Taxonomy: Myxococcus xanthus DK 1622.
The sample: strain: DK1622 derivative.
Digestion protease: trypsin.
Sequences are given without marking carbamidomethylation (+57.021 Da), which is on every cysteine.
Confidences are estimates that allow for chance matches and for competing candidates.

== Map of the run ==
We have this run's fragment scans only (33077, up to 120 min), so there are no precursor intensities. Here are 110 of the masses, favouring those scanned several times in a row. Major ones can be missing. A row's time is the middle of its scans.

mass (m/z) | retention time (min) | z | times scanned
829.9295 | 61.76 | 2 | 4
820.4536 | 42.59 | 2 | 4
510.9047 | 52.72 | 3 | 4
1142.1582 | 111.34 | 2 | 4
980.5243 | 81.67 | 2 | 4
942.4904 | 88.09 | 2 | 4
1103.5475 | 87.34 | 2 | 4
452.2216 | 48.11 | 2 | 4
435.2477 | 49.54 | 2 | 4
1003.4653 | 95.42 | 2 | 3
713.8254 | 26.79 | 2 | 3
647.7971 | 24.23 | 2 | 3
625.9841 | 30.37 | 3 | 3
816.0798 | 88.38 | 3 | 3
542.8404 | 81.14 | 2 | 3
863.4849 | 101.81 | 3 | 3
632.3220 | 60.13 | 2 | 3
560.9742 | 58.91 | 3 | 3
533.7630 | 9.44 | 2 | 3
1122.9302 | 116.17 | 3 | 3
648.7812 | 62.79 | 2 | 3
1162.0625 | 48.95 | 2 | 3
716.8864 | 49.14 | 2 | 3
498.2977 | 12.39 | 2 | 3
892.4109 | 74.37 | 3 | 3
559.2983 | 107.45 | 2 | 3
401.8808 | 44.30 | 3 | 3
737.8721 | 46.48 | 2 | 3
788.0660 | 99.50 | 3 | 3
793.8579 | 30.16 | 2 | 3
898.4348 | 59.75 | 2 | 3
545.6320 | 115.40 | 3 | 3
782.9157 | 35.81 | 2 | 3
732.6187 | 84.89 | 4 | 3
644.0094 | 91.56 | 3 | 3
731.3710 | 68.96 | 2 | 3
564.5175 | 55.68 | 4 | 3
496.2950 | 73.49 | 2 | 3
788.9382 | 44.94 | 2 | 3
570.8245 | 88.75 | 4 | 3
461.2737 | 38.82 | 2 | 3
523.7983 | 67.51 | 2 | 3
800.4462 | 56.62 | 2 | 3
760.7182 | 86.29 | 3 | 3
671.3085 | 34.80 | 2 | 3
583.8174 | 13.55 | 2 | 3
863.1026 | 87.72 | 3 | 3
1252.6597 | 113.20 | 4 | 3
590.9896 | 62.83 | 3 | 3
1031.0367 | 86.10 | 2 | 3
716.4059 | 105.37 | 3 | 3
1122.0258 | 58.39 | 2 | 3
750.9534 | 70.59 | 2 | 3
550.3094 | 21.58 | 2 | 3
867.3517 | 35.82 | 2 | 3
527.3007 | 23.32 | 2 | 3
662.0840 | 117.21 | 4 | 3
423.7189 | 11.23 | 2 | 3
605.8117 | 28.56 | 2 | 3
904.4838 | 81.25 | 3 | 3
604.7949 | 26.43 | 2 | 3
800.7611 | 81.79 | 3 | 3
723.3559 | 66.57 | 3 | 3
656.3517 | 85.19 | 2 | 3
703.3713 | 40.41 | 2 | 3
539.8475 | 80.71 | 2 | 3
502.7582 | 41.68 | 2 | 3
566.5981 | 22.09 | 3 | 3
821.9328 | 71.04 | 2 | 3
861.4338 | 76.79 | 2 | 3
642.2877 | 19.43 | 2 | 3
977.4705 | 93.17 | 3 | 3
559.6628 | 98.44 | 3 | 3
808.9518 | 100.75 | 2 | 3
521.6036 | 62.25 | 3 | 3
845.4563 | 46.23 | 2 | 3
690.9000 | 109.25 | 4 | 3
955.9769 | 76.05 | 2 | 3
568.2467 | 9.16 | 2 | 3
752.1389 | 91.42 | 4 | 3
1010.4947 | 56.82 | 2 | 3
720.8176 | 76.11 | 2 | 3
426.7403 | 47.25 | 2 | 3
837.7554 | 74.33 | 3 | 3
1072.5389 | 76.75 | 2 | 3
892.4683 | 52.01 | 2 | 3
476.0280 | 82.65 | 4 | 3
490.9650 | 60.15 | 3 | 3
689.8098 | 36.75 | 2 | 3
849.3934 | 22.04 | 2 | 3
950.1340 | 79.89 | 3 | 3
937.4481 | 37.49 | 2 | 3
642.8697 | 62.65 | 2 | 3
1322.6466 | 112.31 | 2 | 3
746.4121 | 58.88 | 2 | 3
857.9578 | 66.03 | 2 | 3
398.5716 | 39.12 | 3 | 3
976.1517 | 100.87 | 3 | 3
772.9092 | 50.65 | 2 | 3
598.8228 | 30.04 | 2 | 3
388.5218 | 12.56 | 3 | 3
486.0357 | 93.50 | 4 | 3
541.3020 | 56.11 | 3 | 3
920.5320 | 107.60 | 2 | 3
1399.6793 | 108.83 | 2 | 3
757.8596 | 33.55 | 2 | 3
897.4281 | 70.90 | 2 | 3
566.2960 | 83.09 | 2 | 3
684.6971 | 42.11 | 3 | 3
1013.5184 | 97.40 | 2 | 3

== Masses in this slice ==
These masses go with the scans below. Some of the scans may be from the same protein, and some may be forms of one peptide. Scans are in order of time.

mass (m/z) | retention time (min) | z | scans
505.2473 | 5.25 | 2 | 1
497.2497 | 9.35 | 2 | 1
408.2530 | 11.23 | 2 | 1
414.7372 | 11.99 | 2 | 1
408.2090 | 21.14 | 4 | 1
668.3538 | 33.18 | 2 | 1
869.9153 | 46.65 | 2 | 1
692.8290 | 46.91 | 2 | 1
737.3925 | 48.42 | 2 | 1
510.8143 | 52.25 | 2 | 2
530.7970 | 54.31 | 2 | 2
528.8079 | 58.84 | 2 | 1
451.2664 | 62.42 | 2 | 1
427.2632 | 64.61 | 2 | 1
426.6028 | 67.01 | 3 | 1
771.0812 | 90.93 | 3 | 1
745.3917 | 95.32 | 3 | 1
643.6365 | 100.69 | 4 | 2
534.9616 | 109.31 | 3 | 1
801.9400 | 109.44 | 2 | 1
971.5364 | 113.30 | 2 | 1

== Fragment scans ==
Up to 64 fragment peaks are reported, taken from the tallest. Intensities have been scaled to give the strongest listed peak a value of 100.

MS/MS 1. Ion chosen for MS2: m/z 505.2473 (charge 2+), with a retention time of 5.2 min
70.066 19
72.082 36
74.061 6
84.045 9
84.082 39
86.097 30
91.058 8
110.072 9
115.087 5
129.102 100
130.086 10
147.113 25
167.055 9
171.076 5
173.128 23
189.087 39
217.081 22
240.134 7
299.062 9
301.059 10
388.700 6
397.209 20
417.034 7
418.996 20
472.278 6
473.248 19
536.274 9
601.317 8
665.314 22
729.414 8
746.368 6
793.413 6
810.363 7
Match: SEKEEM(+15.99)IK (almost certain)
Peaks accounted for: 129.102 -> y1-H2O, 84.082 -> immonium K-NH3, 189.087 -> a2, 86.097 -> immonium L/I, 147.113 -> y1, 217.081 -> b2, 665.314 -> y5, 397.209 -> y6++, 473.248 -> precursor-CH4SO++, 130.086 -> y1-NH3, 84.045 -> immonium E-H2O, 536.274 -> y4, 729.414 -> y6-CH4SO, 601.317 -> y5-CH4SO, 793.413 -> y6, 388.700 -> y6-NH3++, 472.278 -> y4-CH4SO

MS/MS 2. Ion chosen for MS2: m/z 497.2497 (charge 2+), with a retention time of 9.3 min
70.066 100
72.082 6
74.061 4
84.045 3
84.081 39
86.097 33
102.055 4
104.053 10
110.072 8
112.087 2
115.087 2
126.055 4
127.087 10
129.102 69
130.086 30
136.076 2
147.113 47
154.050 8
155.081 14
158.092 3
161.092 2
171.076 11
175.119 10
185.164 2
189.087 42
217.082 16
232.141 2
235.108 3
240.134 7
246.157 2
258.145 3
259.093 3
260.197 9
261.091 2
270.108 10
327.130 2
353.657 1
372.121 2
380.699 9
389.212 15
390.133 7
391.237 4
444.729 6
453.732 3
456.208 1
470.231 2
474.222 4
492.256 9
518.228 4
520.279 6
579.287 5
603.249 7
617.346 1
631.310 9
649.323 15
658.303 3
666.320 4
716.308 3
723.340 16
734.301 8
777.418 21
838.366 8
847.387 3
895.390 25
Compared with scan 1, the neutral mass is about 16.00 Da lighter. Recurring here: scan 1's b2 and y1. Shifted by that mass, divided by the ion's charge: scan 1's y4 to 520.279, y5 to 649.323, y6 to 777.418, y6++ to 389.212.
Match: SEKEEMIK (almost certain)
Peaks accounted for: 129.102 -> y1-H2O, 147.113 -> y1, 189.087 -> a2, 84.081 -> immonium K-NH3, 86.097 -> immonium L/I, 130.086 -> y1-NH3, 777.418 -> y6, 217.082 -> b2, 649.323 -> y5, 389.212 -> y6++, 104.053 -> immonium M, 260.197 -> y2, 380.699 -> y6-NH3++, 631.310 -> y5-H2O, 734.301 -> b6, 390.133 -> EEM internal, 240.134 -> EK-H2O internal, 444.729 -> y7-H2O++, 520.279 -> y4, 474.222 -> b4, 102.055 -> immonium E, 391.237 -> y3, 518.228 -> KEEM internal, 84.045 -> immonium E-H2O, 258.145 -> EK internal, 259.093 -> EE internal, 453.732 -> y7++, 847.387 -> b7, 372.121 -> EEM-H2O internal, 261.091 -> EM internal, 456.208 -> b4-H2O

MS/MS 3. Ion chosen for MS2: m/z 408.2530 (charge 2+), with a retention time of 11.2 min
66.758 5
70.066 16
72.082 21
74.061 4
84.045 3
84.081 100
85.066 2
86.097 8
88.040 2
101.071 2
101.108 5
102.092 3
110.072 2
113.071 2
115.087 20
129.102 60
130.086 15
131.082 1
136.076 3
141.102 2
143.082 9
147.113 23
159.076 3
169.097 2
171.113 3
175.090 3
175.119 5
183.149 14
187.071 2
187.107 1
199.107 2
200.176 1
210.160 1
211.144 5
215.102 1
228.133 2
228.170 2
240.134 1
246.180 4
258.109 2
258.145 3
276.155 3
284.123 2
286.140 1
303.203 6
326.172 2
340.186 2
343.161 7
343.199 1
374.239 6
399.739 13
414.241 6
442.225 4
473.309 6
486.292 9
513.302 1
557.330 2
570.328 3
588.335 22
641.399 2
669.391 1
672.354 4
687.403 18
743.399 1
Match: KVDVAGVK (almost certain)
Peaks accounted for: 84.081 -> immonium K-NH3, 129.102 -> y1-H2O, 147.113 -> y1, 588.335 -> y6, 72.082 -> immonium V, 687.403 -> y7, 130.086 -> y1-NH3, 399.739 -> precursor-NH3++, 343.161 -> DVAG internal, 303.203 -> y3, 473.309 -> y5, 374.239 -> y4, 211.144 -> b2-NH3, 101.108 -> a1, 246.180 -> y2, 570.328 -> b6, 326.172 -> b3-NH3, 228.170 -> b2, 88.040 -> immonium D, 641.399 -> a7, 228.133 -> VAG internal, 210.160 -> b2-H2O, 513.302 -> b5, 286.140 -> DVA internal, 200.176 -> a2, 669.391 -> b7, 343.199 -> b3

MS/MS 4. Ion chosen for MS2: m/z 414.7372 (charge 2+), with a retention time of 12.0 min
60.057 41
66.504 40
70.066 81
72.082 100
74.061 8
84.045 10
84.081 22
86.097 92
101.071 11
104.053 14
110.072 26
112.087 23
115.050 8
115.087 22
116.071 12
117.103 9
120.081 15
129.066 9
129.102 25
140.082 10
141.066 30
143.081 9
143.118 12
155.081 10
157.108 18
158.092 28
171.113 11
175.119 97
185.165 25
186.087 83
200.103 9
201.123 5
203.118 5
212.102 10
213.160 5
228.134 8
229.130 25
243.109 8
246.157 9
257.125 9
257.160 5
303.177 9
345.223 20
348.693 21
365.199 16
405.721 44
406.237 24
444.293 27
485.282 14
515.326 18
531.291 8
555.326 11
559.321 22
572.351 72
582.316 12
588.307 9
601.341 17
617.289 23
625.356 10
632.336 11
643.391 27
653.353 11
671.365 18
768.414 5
Match: GGAAGAVVAR (almost certain)
Peaks accounted for: 72.082 -> immonium V, 175.119 -> y1, 186.087 -> b3, 572.351 -> y6, 158.092 -> a3, 444.293 -> y4, 643.391 -> y7, 229.130 -> y2-NH3, 112.087 -> immonium R-NH3, 345.223 -> y3, 515.326 -> y5, 157.108 -> y1-H2O, 555.326 -> y6-NH3, 257.125 -> b4, 246.157 -> y2, 200.103 -> GAA internal, 115.050 -> b2, 228.134 -> GAV internal

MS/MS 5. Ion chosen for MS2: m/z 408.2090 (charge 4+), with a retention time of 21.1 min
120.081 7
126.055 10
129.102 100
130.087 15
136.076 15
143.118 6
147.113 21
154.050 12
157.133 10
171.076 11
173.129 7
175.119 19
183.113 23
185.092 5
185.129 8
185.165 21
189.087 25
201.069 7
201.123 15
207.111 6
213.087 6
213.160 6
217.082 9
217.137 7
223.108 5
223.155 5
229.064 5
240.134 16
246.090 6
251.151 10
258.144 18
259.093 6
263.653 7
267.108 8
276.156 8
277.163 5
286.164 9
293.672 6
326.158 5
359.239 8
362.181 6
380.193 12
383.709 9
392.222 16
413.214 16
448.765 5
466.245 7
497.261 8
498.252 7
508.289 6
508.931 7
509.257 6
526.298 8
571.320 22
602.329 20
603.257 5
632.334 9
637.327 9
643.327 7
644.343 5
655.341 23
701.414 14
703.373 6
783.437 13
Match: SEKEEMIKELHEK (almost certain)
Peaks accounted for: 129.102 -> y1-H2O, 189.087 -> a2, 655.341 -> y5, 147.113 -> y1, 258.144 -> y2-H2O, 392.222 -> y6++, 413.214 -> y3, 130.087 -> y1-NH3, 783.437 -> y6, 380.193 -> ELH internal, 383.709 -> y6-NH3++, 217.082 -> b2, 637.327 -> y5-H2O, 526.298 -> y4, 276.156 -> y2, 263.653 -> y4++, 643.327 -> y10++, 362.181 -> ELH-H2O internal, 508.289 -> y4-H2O, 207.111 -> y3++, 603.257 -> b5, 448.765 -> y7++

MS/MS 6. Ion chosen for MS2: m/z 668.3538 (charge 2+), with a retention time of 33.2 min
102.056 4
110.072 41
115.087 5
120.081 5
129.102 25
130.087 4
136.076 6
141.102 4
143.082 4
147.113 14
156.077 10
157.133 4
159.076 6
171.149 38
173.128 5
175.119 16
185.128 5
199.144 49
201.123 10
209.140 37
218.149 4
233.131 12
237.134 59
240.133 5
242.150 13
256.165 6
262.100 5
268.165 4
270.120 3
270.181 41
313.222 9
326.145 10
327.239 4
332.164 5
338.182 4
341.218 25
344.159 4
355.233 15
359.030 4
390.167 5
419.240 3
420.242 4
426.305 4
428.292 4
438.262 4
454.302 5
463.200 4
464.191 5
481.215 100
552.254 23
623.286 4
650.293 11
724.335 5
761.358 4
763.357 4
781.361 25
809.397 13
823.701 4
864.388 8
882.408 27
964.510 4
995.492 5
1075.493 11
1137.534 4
Match: VVAALTGTAAPGGNH (almost certain)
Peaks accounted for: 481.215 -> y5, 199.144 -> b2, 270.181 -> b3, 110.072 -> immonium H, 171.149 -> a2, 882.408 -> y10, 781.361 -> y9, 341.218 -> b4, 552.254 -> y6, 355.233 -> VAAL internal, 242.150 -> VAA internal, 326.145 -> PGGN internal, 156.077 -> y1, 313.222 -> a4, 864.388 -> y10-H2O, 159.076 -> TG internal, 256.165 -> AAL internal, 995.492 -> y11, 464.191 -> y5-NH3, 454.302 -> b5, 240.133 -> AAP internal, 724.335 -> y8, 185.128 -> AL internal, 115.087 -> AA-CO internal, 763.357 -> y9-H2O, 157.133 -> AL-CO internal, 623.286 -> y7, 426.305 -> a5, 143.082 -> AA internal, 270.120 -> y2

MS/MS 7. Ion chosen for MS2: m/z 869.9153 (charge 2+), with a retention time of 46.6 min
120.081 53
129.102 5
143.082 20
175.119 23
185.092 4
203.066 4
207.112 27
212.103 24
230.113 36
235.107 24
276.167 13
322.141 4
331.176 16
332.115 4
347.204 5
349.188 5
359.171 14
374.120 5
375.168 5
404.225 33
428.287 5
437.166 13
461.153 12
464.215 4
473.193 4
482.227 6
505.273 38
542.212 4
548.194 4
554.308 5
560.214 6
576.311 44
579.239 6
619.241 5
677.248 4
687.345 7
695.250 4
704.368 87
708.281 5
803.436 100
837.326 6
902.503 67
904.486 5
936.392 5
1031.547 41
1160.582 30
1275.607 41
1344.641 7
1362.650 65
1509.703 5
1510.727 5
Match: AASFSDEEVVQATGATR (almost certain)
Peaks accounted for: 803.436 -> y8, 704.368 -> y7, 902.503 -> y9, 1362.650 -> y13, 120.081 -> immonium F, 576.311 -> y6, 1031.547 -> y10, 1275.607 -> y12, 505.273 -> y5, 230.113 -> b3, 404.225 -> y4, 1160.582 -> y11, 207.112 -> SF-CO internal, 235.107 -> SF internal, 212.103 -> b3-H2O, 175.119 -> y1, 143.082 -> b2, 359.171 -> b4-H2O, 276.167 -> y2, 437.166 -> SFSD internal, 461.153 -> SDEE internal, 687.345 -> y7-NH3, 1344.641 -> y13-H2O, 837.326 -> b8, 579.239 -> b6, 936.392 -> b9, 347.204 -> y3, 708.281 -> b7, 1509.703 -> y14, 374.120 -> DEE internal, 203.066 -> SD internal, 464.215 -> b5, 322.141 -> SFS internal

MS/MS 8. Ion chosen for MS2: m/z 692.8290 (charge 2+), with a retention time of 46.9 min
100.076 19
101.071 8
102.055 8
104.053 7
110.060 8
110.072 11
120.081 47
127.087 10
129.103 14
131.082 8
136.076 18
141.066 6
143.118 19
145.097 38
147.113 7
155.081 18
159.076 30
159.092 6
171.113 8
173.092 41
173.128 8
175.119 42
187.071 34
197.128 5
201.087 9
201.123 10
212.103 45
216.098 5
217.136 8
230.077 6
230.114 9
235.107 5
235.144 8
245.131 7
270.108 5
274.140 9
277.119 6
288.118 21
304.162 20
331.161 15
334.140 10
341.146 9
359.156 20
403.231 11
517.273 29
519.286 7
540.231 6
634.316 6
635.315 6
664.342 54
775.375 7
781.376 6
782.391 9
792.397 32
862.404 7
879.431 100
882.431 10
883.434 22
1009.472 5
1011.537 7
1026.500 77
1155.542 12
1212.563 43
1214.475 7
Match: ATGEFSQFNVER (almost certain)
Peaks accounted for: 879.431 -> y7, 1026.500 -> y8, 664.342 -> y5, 120.081 -> immonium F, 212.103 -> b3-H2O, 1212.563 -> y10, 175.119 -> y1, 173.092 -> b2, 145.097 -> a2, 187.071 -> GE internal, 792.397 -> y6, 159.076 -> TG internal, 517.273 -> y4, 288.118 -> TGE internal, 304.162 -> y2, 359.156 -> b4, 155.081 -> b2-H2O, 331.161 -> a4, 1155.542 -> y9, 403.231 -> y3, 334.140 -> GEF internal, 230.114 -> b3, 341.146 -> b4-H2O, 101.071 -> immonium Q, 131.082 -> TG-CO internal, 102.055 -> immonium E, 775.375 -> y6-NH3, 862.404 -> y7-NH3, 141.066 -> TG-H2O internal, 277.119 -> EF internal, 270.108 -> TGE-H2O internal, 235.107 -> FS internal, 216.098 -> SQ internal, 1009.472 -> y8-NH3

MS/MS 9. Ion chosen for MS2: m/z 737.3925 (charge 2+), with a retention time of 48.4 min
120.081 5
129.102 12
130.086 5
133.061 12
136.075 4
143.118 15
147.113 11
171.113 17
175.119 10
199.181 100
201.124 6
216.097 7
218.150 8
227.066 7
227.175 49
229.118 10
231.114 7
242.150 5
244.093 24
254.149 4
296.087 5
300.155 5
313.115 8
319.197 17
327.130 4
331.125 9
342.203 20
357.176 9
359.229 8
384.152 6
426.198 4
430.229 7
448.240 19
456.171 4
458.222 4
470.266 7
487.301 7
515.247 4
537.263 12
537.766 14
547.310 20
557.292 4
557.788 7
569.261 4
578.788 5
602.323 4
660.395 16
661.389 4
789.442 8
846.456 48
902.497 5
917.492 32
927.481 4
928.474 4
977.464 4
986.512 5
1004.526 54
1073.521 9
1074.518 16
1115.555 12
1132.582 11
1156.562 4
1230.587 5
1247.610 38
Match: LLDQSAGEIVETAK (almost certain)
Peaks accounted for: 199.181 -> a2, 1004.526 -> y10, 227.175 -> b2, 846.456 -> y8, 1247.610 -> y12, 917.492 -> y9, 244.093 -> DQ internal, 547.310 -> y5, 342.203 -> b3, 448.240 -> y4, 319.197 -> y3, 660.395 -> y6, 129.102 -> y1-H2O, 1115.555 -> y11-NH3, 1132.582 -> y11, 147.113 -> y1, 229.118 -> LD internal, 331.125 -> DQS internal, 357.176 -> LDQ internal, 313.115 -> DQS-H2O internal, 789.442 -> y7, 218.150 -> y2, 216.097 -> QS internal, 430.229 -> y4-H2O, 470.266 -> b4, 557.788 -> y11-H2O++, 201.124 -> y2-NH3, 130.086 -> y1-NH3, 986.512 -> y10-H2O, 1230.587 -> y12-NH3, 300.155 -> GEI internal, 557.292 -> b5, 927.481 -> b9

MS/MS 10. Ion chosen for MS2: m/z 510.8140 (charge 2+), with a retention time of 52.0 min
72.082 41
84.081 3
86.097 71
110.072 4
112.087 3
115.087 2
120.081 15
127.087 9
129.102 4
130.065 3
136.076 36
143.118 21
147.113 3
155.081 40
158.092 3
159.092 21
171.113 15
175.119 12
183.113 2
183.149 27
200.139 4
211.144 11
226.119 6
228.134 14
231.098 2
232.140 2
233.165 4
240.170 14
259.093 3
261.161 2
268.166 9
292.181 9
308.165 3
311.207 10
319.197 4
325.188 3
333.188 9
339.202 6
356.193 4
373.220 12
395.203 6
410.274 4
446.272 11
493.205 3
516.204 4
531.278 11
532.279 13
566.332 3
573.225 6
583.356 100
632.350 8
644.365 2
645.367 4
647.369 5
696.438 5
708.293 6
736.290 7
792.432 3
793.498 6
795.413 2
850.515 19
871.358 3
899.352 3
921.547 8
Match: VAGPIPLPTR (almost certain)
Peaks accounted for: 583.356 -> y5, 86.097 -> immonium L/I, 72.082 -> immonium V, 155.081 -> GP internal, 183.149 -> PI-CO internal, 143.118 -> a2, 850.515 -> y8, 171.113 -> b2, 228.134 -> b3, 175.119 -> y1, 373.220 -> y3, 211.144 -> PI internal, 127.087 -> GP-CO internal, 292.181 -> y5++, 268.166 -> GPI internal, 921.547 -> y9, 226.119 -> AGP internal, 339.202 -> AGPI internal, 793.498 -> y7, 696.438 -> y6, 356.193 -> y3-NH3, 200.139 -> a3, 158.092 -> y1-NH3, 112.087 -> immonium R-NH3, 325.188 -> b4, 566.332 -> y5-NH3
Apparently also in the isolation window: RDEDGYYWITGR/3 at m/z 510.90, with 232.140 -> y2, 333.188 -> y3, 446.272 -> y4, 516.204 -> b4, 573.225 -> b5, 632.350 -> y5, 736.290 -> b6, 795.413 -> y6, 899.352 -> b7

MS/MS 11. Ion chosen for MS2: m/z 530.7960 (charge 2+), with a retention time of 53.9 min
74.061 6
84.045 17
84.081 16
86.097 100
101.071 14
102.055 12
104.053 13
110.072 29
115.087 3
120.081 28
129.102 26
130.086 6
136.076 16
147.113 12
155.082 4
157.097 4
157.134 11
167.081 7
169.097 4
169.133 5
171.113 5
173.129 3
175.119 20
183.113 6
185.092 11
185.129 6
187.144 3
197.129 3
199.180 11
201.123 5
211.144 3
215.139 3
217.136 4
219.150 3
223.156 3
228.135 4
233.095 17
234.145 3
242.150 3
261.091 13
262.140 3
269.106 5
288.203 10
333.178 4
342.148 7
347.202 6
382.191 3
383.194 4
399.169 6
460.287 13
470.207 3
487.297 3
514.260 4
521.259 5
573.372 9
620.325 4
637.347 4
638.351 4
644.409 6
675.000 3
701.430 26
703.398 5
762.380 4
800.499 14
Match: EMVGAILATR (almost certain)
Peaks accounted for: 86.097 -> immonium L/I, 129.102 -> VG-CO internal, 701.430 -> y7, 175.119 -> y1, 84.045 -> immonium E-H2O, 233.095 -> a2, 800.499 -> y8, 104.053 -> immonium M, 460.287 -> y4, 261.091 -> b2, 102.055 -> a1, 157.134 -> AI-CO internal, 573.372 -> y5, 342.148 -> b3-H2O, 399.169 -> b4-H2O, 185.129 -> AI internal, 74.061 -> immonium T, 644.409 -> y6, 347.202 -> y3, 157.097 -> VG internal, 228.135 -> VGA internal, 470.207 -> b5-H2O, 242.150 -> GAI internal
Apparently also in the isolation window: MHLIAAAQMVSTADK/3 at m/z 529.61, with 147.113 -> y1, 262.140 -> y2, 269.106 -> b2, 333.178 -> y3, 382.191 -> b3, 521.259 -> y5, 620.325 -> y6, 637.347 -> b6

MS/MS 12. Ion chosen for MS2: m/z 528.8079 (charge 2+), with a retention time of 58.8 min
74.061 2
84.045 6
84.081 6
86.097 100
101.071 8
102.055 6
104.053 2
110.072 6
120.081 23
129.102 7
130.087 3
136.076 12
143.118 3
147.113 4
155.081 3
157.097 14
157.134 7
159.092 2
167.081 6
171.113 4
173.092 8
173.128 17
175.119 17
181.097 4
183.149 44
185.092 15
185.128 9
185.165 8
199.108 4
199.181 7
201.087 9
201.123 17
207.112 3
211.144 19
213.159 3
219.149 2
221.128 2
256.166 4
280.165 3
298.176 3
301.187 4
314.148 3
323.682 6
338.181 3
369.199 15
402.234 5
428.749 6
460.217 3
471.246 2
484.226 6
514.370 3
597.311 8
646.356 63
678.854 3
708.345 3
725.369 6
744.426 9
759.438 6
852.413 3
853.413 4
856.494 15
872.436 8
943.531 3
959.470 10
Match: ISPLPFTGPK (almost certain)
Peaks accounted for: 86.097 -> immonium L/I, 646.356 -> y6, 183.149 -> PL-CO internal, 120.081 -> immonium F, 211.144 -> PL internal, 173.128 -> a2, 201.123 -> b2, 185.092 -> SP internal, 856.494 -> y8, 157.097 -> SP-CO internal, 129.102 -> y1-H2O, 167.081 -> SP-H2O internal, 323.682 -> y6++, 759.438 -> y7, 428.749 -> y8++, 84.081 -> immonium K-NH3, 402.234 -> y4, 301.187 -> y3, 147.113 -> y1, 943.531 -> y9, 155.081 -> GP internal, 280.165 -> b3-H2O, 298.176 -> b3, 130.087 -> y1-NH3, 74.061 -> immonium T

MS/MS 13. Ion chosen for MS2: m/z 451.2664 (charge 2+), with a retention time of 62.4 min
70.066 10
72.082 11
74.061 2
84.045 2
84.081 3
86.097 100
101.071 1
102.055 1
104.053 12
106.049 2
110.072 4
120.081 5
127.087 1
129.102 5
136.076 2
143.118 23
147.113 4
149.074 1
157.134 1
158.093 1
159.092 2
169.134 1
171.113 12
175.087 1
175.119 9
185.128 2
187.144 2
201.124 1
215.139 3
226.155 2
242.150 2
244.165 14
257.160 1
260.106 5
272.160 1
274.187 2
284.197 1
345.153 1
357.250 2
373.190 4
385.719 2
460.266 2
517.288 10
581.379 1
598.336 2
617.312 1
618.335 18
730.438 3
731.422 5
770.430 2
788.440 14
Match: LGLTGWVR (almost certain)
Peaks accounted for: 86.097 -> immonium L/I, 143.118 -> a2, 618.335 -> y5, 788.440 -> y7, 171.113 -> b2, 72.082 -> immonium V, 517.288 -> y4, 175.119 -> y1, 731.422 -> y6, 215.139 -> LT internal, 187.144 -> LT-CO internal, 460.266 -> y3, 74.061 -> immonium T, 274.187 -> y2, 385.719 -> y7-H2O++, 159.092 -> immonium W, 770.430 -> y7-H2O, 284.197 -> b3, 158.093 -> y1-NH3, 257.160 -> y2-NH3, 272.160 -> GLT internal, 345.153 -> TGW internal

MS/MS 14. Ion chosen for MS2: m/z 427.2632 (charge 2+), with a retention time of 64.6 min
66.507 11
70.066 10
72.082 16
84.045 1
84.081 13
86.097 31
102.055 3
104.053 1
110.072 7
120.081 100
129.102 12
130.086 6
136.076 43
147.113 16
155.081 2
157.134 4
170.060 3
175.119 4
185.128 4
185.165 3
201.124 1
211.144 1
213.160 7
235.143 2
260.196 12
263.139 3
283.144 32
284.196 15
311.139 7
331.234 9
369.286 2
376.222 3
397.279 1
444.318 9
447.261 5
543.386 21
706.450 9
Match: FYVLAIK (almost certain)
Peaks accounted for: 120.081 -> immonium F, 136.076 -> immonium Y, 283.144 -> a2, 86.097 -> immonium L/I, 543.386 -> y5, 147.113 -> y1, 72.082 -> immonium V, 284.196 -> VLA internal, 84.081 -> immonium K-NH3, 129.102 -> y1-H2O, 260.196 -> y2, 444.318 -> y4, 331.234 -> y3, 706.450 -> y6, 213.160 -> VL internal, 311.139 -> b2, 130.086 -> y1-NH3, 447.261 -> YVLA internal, 157.134 -> LA-CO internal, 185.128 -> LA internal, 376.222 -> YVL internal, 185.165 -> VL-CO internal, 263.139 -> YV internal, 235.143 -> YV-CO internal, 397.279 -> VLAI internal

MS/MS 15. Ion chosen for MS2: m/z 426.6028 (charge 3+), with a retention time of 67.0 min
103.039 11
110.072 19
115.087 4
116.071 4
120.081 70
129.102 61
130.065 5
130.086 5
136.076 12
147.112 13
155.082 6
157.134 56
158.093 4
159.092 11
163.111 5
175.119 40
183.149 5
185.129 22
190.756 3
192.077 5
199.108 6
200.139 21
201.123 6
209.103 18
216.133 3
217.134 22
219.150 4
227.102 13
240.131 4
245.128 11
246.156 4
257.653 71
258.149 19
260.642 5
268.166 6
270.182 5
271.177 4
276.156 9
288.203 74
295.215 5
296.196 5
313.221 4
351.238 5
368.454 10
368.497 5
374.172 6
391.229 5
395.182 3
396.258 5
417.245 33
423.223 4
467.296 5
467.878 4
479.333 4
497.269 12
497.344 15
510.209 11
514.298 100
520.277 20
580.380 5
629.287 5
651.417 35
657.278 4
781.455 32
Match: ALAKLPGLPELR (almost certain)
Peaks accounted for: 514.298 -> y4, 288.203 -> y2, 257.653 -> y4++, 157.134 -> a2, 175.119 -> y1, 651.417 -> b7, 417.245 -> y3, 781.455 -> y7, 185.129 -> b2, 200.139 -> AK internal, 497.344 -> b5, 227.102 -> PE internal, 497.269 -> y4-NH3, 268.166 -> LPG internal, 155.082 -> PG internal, 199.108 -> PE-CO internal, 391.229 -> y7++, 396.258 -> KLPG internal, 313.221 -> LAK internal, 271.177 -> y2-NH3, 479.333 -> b5-H2O, 158.093 -> y1-NH3

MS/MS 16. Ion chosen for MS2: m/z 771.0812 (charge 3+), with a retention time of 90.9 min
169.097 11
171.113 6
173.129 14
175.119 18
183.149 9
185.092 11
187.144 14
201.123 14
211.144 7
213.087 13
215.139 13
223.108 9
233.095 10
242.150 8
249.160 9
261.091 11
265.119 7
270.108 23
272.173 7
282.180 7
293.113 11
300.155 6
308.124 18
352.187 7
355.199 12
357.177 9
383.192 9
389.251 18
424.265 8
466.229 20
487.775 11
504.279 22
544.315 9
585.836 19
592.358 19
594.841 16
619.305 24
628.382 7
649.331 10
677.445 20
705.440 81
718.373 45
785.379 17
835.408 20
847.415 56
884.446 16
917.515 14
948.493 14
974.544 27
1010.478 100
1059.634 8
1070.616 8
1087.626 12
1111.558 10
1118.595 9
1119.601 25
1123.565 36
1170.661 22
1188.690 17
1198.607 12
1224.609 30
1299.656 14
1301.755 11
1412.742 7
Match: GRPLPALPDGLTLYEVDDTLR (almost certain)
Peaks accounted for: 1010.478 -> y8, 705.440 -> b7, 847.415 -> y7, 718.373 -> y6, 1123.565 -> y9, 1224.609 -> y10, 974.544 -> b10, 619.305 -> y5, 270.108 -> PDG internal, 504.279 -> y4, 1170.661 -> b12-H2O, 677.445 -> a7, 585.836 -> b12-H2O++, 592.358 -> b6, 389.251 -> y3, 175.119 -> y1, 594.841 -> b12++, 917.515 -> b9, 187.144 -> LT-CO internal, 213.087 -> PD internal, 215.139 -> LT internal, 1087.626 -> b11, 487.775 -> b10++, 185.092 -> PD-CO internal, 169.097 -> PA internal, 293.113 -> YE internal, 1301.755 -> b13, 183.149 -> PL-CO internal, 544.315 -> b11++, 383.192 -> LPDG internal, 1118.595 -> y20-H2O++, 424.265 -> b4, 1059.634 -> a11, 282.180 -> LPA internal, 211.144 -> PL internal, 265.119 -> YE-CO internal, 171.113 -> GL internal

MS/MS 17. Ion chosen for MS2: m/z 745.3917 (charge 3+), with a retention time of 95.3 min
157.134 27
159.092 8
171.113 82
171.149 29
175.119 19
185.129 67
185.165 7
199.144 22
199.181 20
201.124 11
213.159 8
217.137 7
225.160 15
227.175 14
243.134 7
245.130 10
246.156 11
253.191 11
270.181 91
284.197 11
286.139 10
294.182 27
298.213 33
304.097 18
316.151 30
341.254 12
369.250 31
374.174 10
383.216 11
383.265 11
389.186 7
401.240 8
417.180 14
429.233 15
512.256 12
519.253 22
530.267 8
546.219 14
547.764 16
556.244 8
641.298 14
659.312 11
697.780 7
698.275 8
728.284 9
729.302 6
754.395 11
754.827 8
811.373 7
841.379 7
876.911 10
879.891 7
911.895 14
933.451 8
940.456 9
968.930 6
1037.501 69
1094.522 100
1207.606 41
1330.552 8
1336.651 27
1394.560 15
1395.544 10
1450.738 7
Match: AVVVLGDMLELGPGELEEHAR (almost certain)
Peaks accounted for: 1094.522 -> y10, 270.181 -> b3, 171.113 -> b2, 1037.501 -> y9, 1207.606 -> y11, 298.213 -> VVV internal, 369.250 -> b4, 171.149 -> VV-CO internal, 1336.651 -> y12, 199.144 -> VV internal, 519.253 -> y9++, 175.119 -> y1, 304.097 -> GDM internal, 547.764 -> y10++, 641.298 -> y5, 417.180 -> LGDM internal, 512.256 -> y4, 341.254 -> a4, 383.216 -> y3, 246.156 -> y2, 245.130 -> ML internal, 286.139 -> LGD internal, 374.174 -> MLE internal, 876.911 -> y16++, 940.456 -> y8, 213.159 -> VL internal, 933.451 -> y17++, 185.165 -> VL-CO internal, 217.137 -> ML-CO internal, 243.134 -> LE internal

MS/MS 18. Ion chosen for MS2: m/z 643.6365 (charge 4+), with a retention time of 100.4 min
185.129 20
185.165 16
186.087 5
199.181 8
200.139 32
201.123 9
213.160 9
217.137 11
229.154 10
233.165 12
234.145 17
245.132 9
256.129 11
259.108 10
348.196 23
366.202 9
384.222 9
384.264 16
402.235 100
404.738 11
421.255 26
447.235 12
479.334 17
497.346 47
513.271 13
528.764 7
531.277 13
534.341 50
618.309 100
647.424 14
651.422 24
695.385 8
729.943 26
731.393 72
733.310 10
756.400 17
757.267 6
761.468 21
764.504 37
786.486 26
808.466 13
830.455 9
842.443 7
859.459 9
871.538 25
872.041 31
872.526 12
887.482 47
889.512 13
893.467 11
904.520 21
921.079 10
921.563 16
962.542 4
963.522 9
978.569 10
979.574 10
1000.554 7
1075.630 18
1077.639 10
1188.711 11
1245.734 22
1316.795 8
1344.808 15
Compared with scan 15, the neutral mass is about 1293.73 Da heavier. Shared peaks include that scan's b2, b5 and b7. Moved by the same mass, divided by the ion's charge: that scan's y4++ to 904.520 (y17++ here).
Match: ALAKLPGLPELRAQLLGVISEPASK (almost certain)
Peaks accounted for: 402.235 -> y4, 618.309 -> y6, 731.393 -> y7, 497.346 -> b5, 887.482 -> y9, 764.504 -> b8, 200.139 -> AK internal, 872.041 -> b17++ iso1, 729.943 -> b14++, 786.486 -> b15++, 871.538 -> b17++, 651.422 -> b7, 904.520 -> y17++, 185.129 -> b2, 234.145 -> y2, 479.334 -> b5-H2O, 384.264 -> b4, 185.165 -> VI-CO internal, 513.271 -> y5-H2O, 531.277 -> y5, 256.129 -> PAS internal, 921.079 -> b18++, 201.123 -> IS internal, 830.455 -> y8, 384.222 -> y4-H2O, 213.160 -> VI internal, 366.202 -> y7++, 695.385 -> PELRAQ internal

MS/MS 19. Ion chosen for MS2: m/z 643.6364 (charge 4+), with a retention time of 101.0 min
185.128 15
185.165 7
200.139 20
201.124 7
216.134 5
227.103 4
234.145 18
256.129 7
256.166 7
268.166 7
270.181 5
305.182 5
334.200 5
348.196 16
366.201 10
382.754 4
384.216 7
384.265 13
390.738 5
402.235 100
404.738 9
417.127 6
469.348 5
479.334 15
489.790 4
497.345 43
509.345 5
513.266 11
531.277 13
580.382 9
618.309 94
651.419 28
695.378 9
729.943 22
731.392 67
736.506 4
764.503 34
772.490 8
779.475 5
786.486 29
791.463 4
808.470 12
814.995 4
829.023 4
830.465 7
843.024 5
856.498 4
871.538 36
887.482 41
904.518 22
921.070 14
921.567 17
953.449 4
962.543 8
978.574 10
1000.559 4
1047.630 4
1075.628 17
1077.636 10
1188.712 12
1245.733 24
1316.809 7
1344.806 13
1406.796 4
Same precursor as scan 18. Shared peaks include that scan's y4, y5, y6, y7, y7++, y8, y9 and y17++.
Match: ALAKLPGLPELRAQLLGVISEPASK (almost certain)
Peaks accounted for: 402.235 -> y4, 618.309 -> y6, 731.392 -> y7, 497.345 -> b5, 887.482 -> y9, 871.538 -> b17++, 764.503 -> b8, 786.486 -> b15++, 651.419 -> b7, 729.943 -> b14++, 904.518 -> y17++, 200.139 -> AK internal, 234.145 -> y2, 921.567 -> b18++ iso1, 479.334 -> b5-H2O, 185.128 -> b2, 921.070 -> b18++, 384.265 -> b4, 531.277 -> y5, 513.266 -> y5-H2O, 366.201 -> y7++, 256.166 -> b3, 830.465 -> y8, 256.129 -> PAS internal, 268.166 -> LPG internal, 201.124 -> IS internal, 216.134 -> y2-H2O, 270.181 -> LGV internal, 469.348 -> a5, 843.024 -> b16++, 305.182 -> y3, 1000.559 -> y10, 227.103 -> PE internal, 736.506 -> a8, 382.754 -> b8++, 791.463 -> y15++

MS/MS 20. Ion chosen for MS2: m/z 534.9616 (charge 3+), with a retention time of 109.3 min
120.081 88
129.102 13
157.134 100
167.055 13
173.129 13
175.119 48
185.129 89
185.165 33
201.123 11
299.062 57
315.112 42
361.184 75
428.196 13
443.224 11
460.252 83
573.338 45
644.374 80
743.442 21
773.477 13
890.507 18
Match: ALTPGCLFVALVGER (almost certain)
Peaks accounted for: 157.134 -> a2, 185.129 -> b2, 120.081 -> immonium F, 460.252 -> y4, 644.374 -> y6, 361.184 -> y3, 175.119 -> y1, 573.338 -> y5, 315.112 -> PGC internal, 743.442 -> y7, 890.507 -> y8, 428.196 -> PGCL internal, 443.224 -> y4-NH3

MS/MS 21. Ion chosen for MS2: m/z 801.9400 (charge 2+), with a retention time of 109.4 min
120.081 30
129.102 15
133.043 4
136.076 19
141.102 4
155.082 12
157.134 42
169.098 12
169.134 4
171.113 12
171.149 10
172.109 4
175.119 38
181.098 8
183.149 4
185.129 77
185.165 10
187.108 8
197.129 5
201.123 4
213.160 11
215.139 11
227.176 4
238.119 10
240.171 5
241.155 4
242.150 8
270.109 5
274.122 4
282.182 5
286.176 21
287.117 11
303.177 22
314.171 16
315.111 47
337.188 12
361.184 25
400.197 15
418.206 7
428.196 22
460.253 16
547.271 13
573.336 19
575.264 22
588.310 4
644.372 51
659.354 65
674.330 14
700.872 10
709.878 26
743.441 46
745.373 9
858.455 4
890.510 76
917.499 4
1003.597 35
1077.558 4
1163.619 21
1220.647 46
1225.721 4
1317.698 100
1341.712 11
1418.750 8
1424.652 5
Same neutral mass as scan 20, in a different charge state and at about the same time. Recurring here: that scan's b2, y1, y3, y4, y5, y6, y7 and y8.
Match: ALTPGCLFVALVGER (almost certain)
Peaks accounted for: 1317.698 -> y12, 185.129 -> b2, 890.510 -> y8, 659.354 -> y12++, 644.372 -> y6, 315.111 -> PGC internal, 1220.647 -> y11, 743.441 -> y7, 157.134 -> a2, 175.119 -> y1, 1003.597 -> y9, 120.081 -> immonium F, 709.878 -> y13++, 361.184 -> y3, 428.196 -> PGCL internal, 575.264 -> PGCLF internal, 1163.619 -> y10, 286.176 -> b3, 573.336 -> y5, 460.253 -> y4, 674.330 -> PGCLFV internal, 155.082 -> PG internal, 171.113 -> VA internal, 215.139 -> LT internal, 213.160 -> LV internal, 700.872 -> y13-H2O++, 185.165 -> LV-CO internal, 1418.750 -> y13, 197.129 -> LT-H2O internal, 274.122 -> CL internal, 133.043 -> immonium C(cam)

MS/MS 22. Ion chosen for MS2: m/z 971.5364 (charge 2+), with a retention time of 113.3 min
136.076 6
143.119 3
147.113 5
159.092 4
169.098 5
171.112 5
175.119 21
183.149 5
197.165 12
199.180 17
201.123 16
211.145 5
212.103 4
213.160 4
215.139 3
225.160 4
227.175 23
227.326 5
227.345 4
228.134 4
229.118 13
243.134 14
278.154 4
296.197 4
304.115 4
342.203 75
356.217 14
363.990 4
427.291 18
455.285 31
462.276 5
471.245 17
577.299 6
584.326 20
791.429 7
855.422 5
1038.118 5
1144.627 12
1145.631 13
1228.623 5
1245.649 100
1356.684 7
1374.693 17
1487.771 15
Match: LLDILEPTQQTLDALMK (almost certain)
Peaks accounted for: 1245.649 -> y11, 342.203 -> b3, 455.285 -> b4, 227.175 -> b2, 427.291 -> a4, 199.180 -> a2, 471.245 -> DILE internal, 1374.693 -> y12, 201.123 -> LD-CO internal, 1487.771 -> y13, 243.134 -> LE internal, 356.217 -> ILE internal, 229.118 -> LD internal, 791.429 -> y7, 1356.684 -> y12-H2O, 577.299 -> y5, 147.113 -> y1, 462.276 -> y4, 1228.623 -> y11-NH3, 278.154 -> y2, 215.139 -> TL internal

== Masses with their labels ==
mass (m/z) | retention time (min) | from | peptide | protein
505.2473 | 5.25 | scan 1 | SEKEEM(+15.99)IK | rplJ
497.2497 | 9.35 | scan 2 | SEKEEMIK | rplJ
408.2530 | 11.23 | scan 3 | KVDVAGVK | rplJ
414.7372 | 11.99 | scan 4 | GGAAGAVVAR | murF
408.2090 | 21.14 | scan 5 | SEKEEMIKELHEK | rplJ
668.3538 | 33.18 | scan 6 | VVAALTGTAAPGGNH | murF
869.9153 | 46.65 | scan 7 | AASFSDEEVVQATGATR | murF
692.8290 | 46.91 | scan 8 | ATGEFSQFNVER | acyP
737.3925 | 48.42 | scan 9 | LLDQSAGEIVETAK | rpsJ
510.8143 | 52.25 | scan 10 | VAGPIPLPTR | rpsJ
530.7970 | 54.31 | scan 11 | EMVGAILATR | murF
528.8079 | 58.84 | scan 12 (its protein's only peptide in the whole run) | ISPLPFTGPK | Metallo-beta-lactamase domain-containing protein (Q1D1E0) (rests on one peptide)
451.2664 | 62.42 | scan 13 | LGLTGWVR | acyP
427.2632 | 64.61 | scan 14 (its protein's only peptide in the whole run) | FYVLAIK | tRNA (Guanosine-2'-O-)-methyltransferase (Q1DC94) (rests on one peptide)
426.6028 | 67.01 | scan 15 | ALAKLPGLPELR | rplJ
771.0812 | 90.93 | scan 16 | GRPLPALPDGLTLYEVDDTLR | murF
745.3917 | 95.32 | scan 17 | AVVVLGDMLELGPGELEEHAR | murF
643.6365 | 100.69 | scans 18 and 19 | ALAKLPGLPELRAQLLGVISEPASK | rplJ
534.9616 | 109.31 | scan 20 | ALTPGCLFVALVGER | murF
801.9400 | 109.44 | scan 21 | ALTPGCLFVALVGER | murF
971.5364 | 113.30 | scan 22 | LLDILEPTQQTLDALMK | rpsJ

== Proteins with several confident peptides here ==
- Scans 1, 2, 3, 5, 15, 18 and 19: 5 peptides of Large ribosomal subunit protein uL10 (rplJ, Q1D7U5). These scans cover residues 4-16 and 116-148 of its 173 residues.
- Scans 4, 6, 7, 11, 16, 17, 20 and 21: 7 peptides of UDP-N-acetylmuramoyl-tripeptide--D-alanyl-D-alanine ligase (murF, Q1D0S6). These scans cover residues 2-18, 36-50, 63-93, 124-133, 364-384 and 452-466 of its 466 residues.
- Scans 8 and 13: 2 peptides of Acylphosphatase (acyP, Q1D0P6). These scans cover residues 35-42 and 86-97 of its 99 residues.
- Scans 9, 10 and 22: 3 peptides of Small ribosomal subunit protein uS10 (rpsJ, Q1D775). These scans cover residues 17-30, 36-45 and 73-89 of its 102 residues.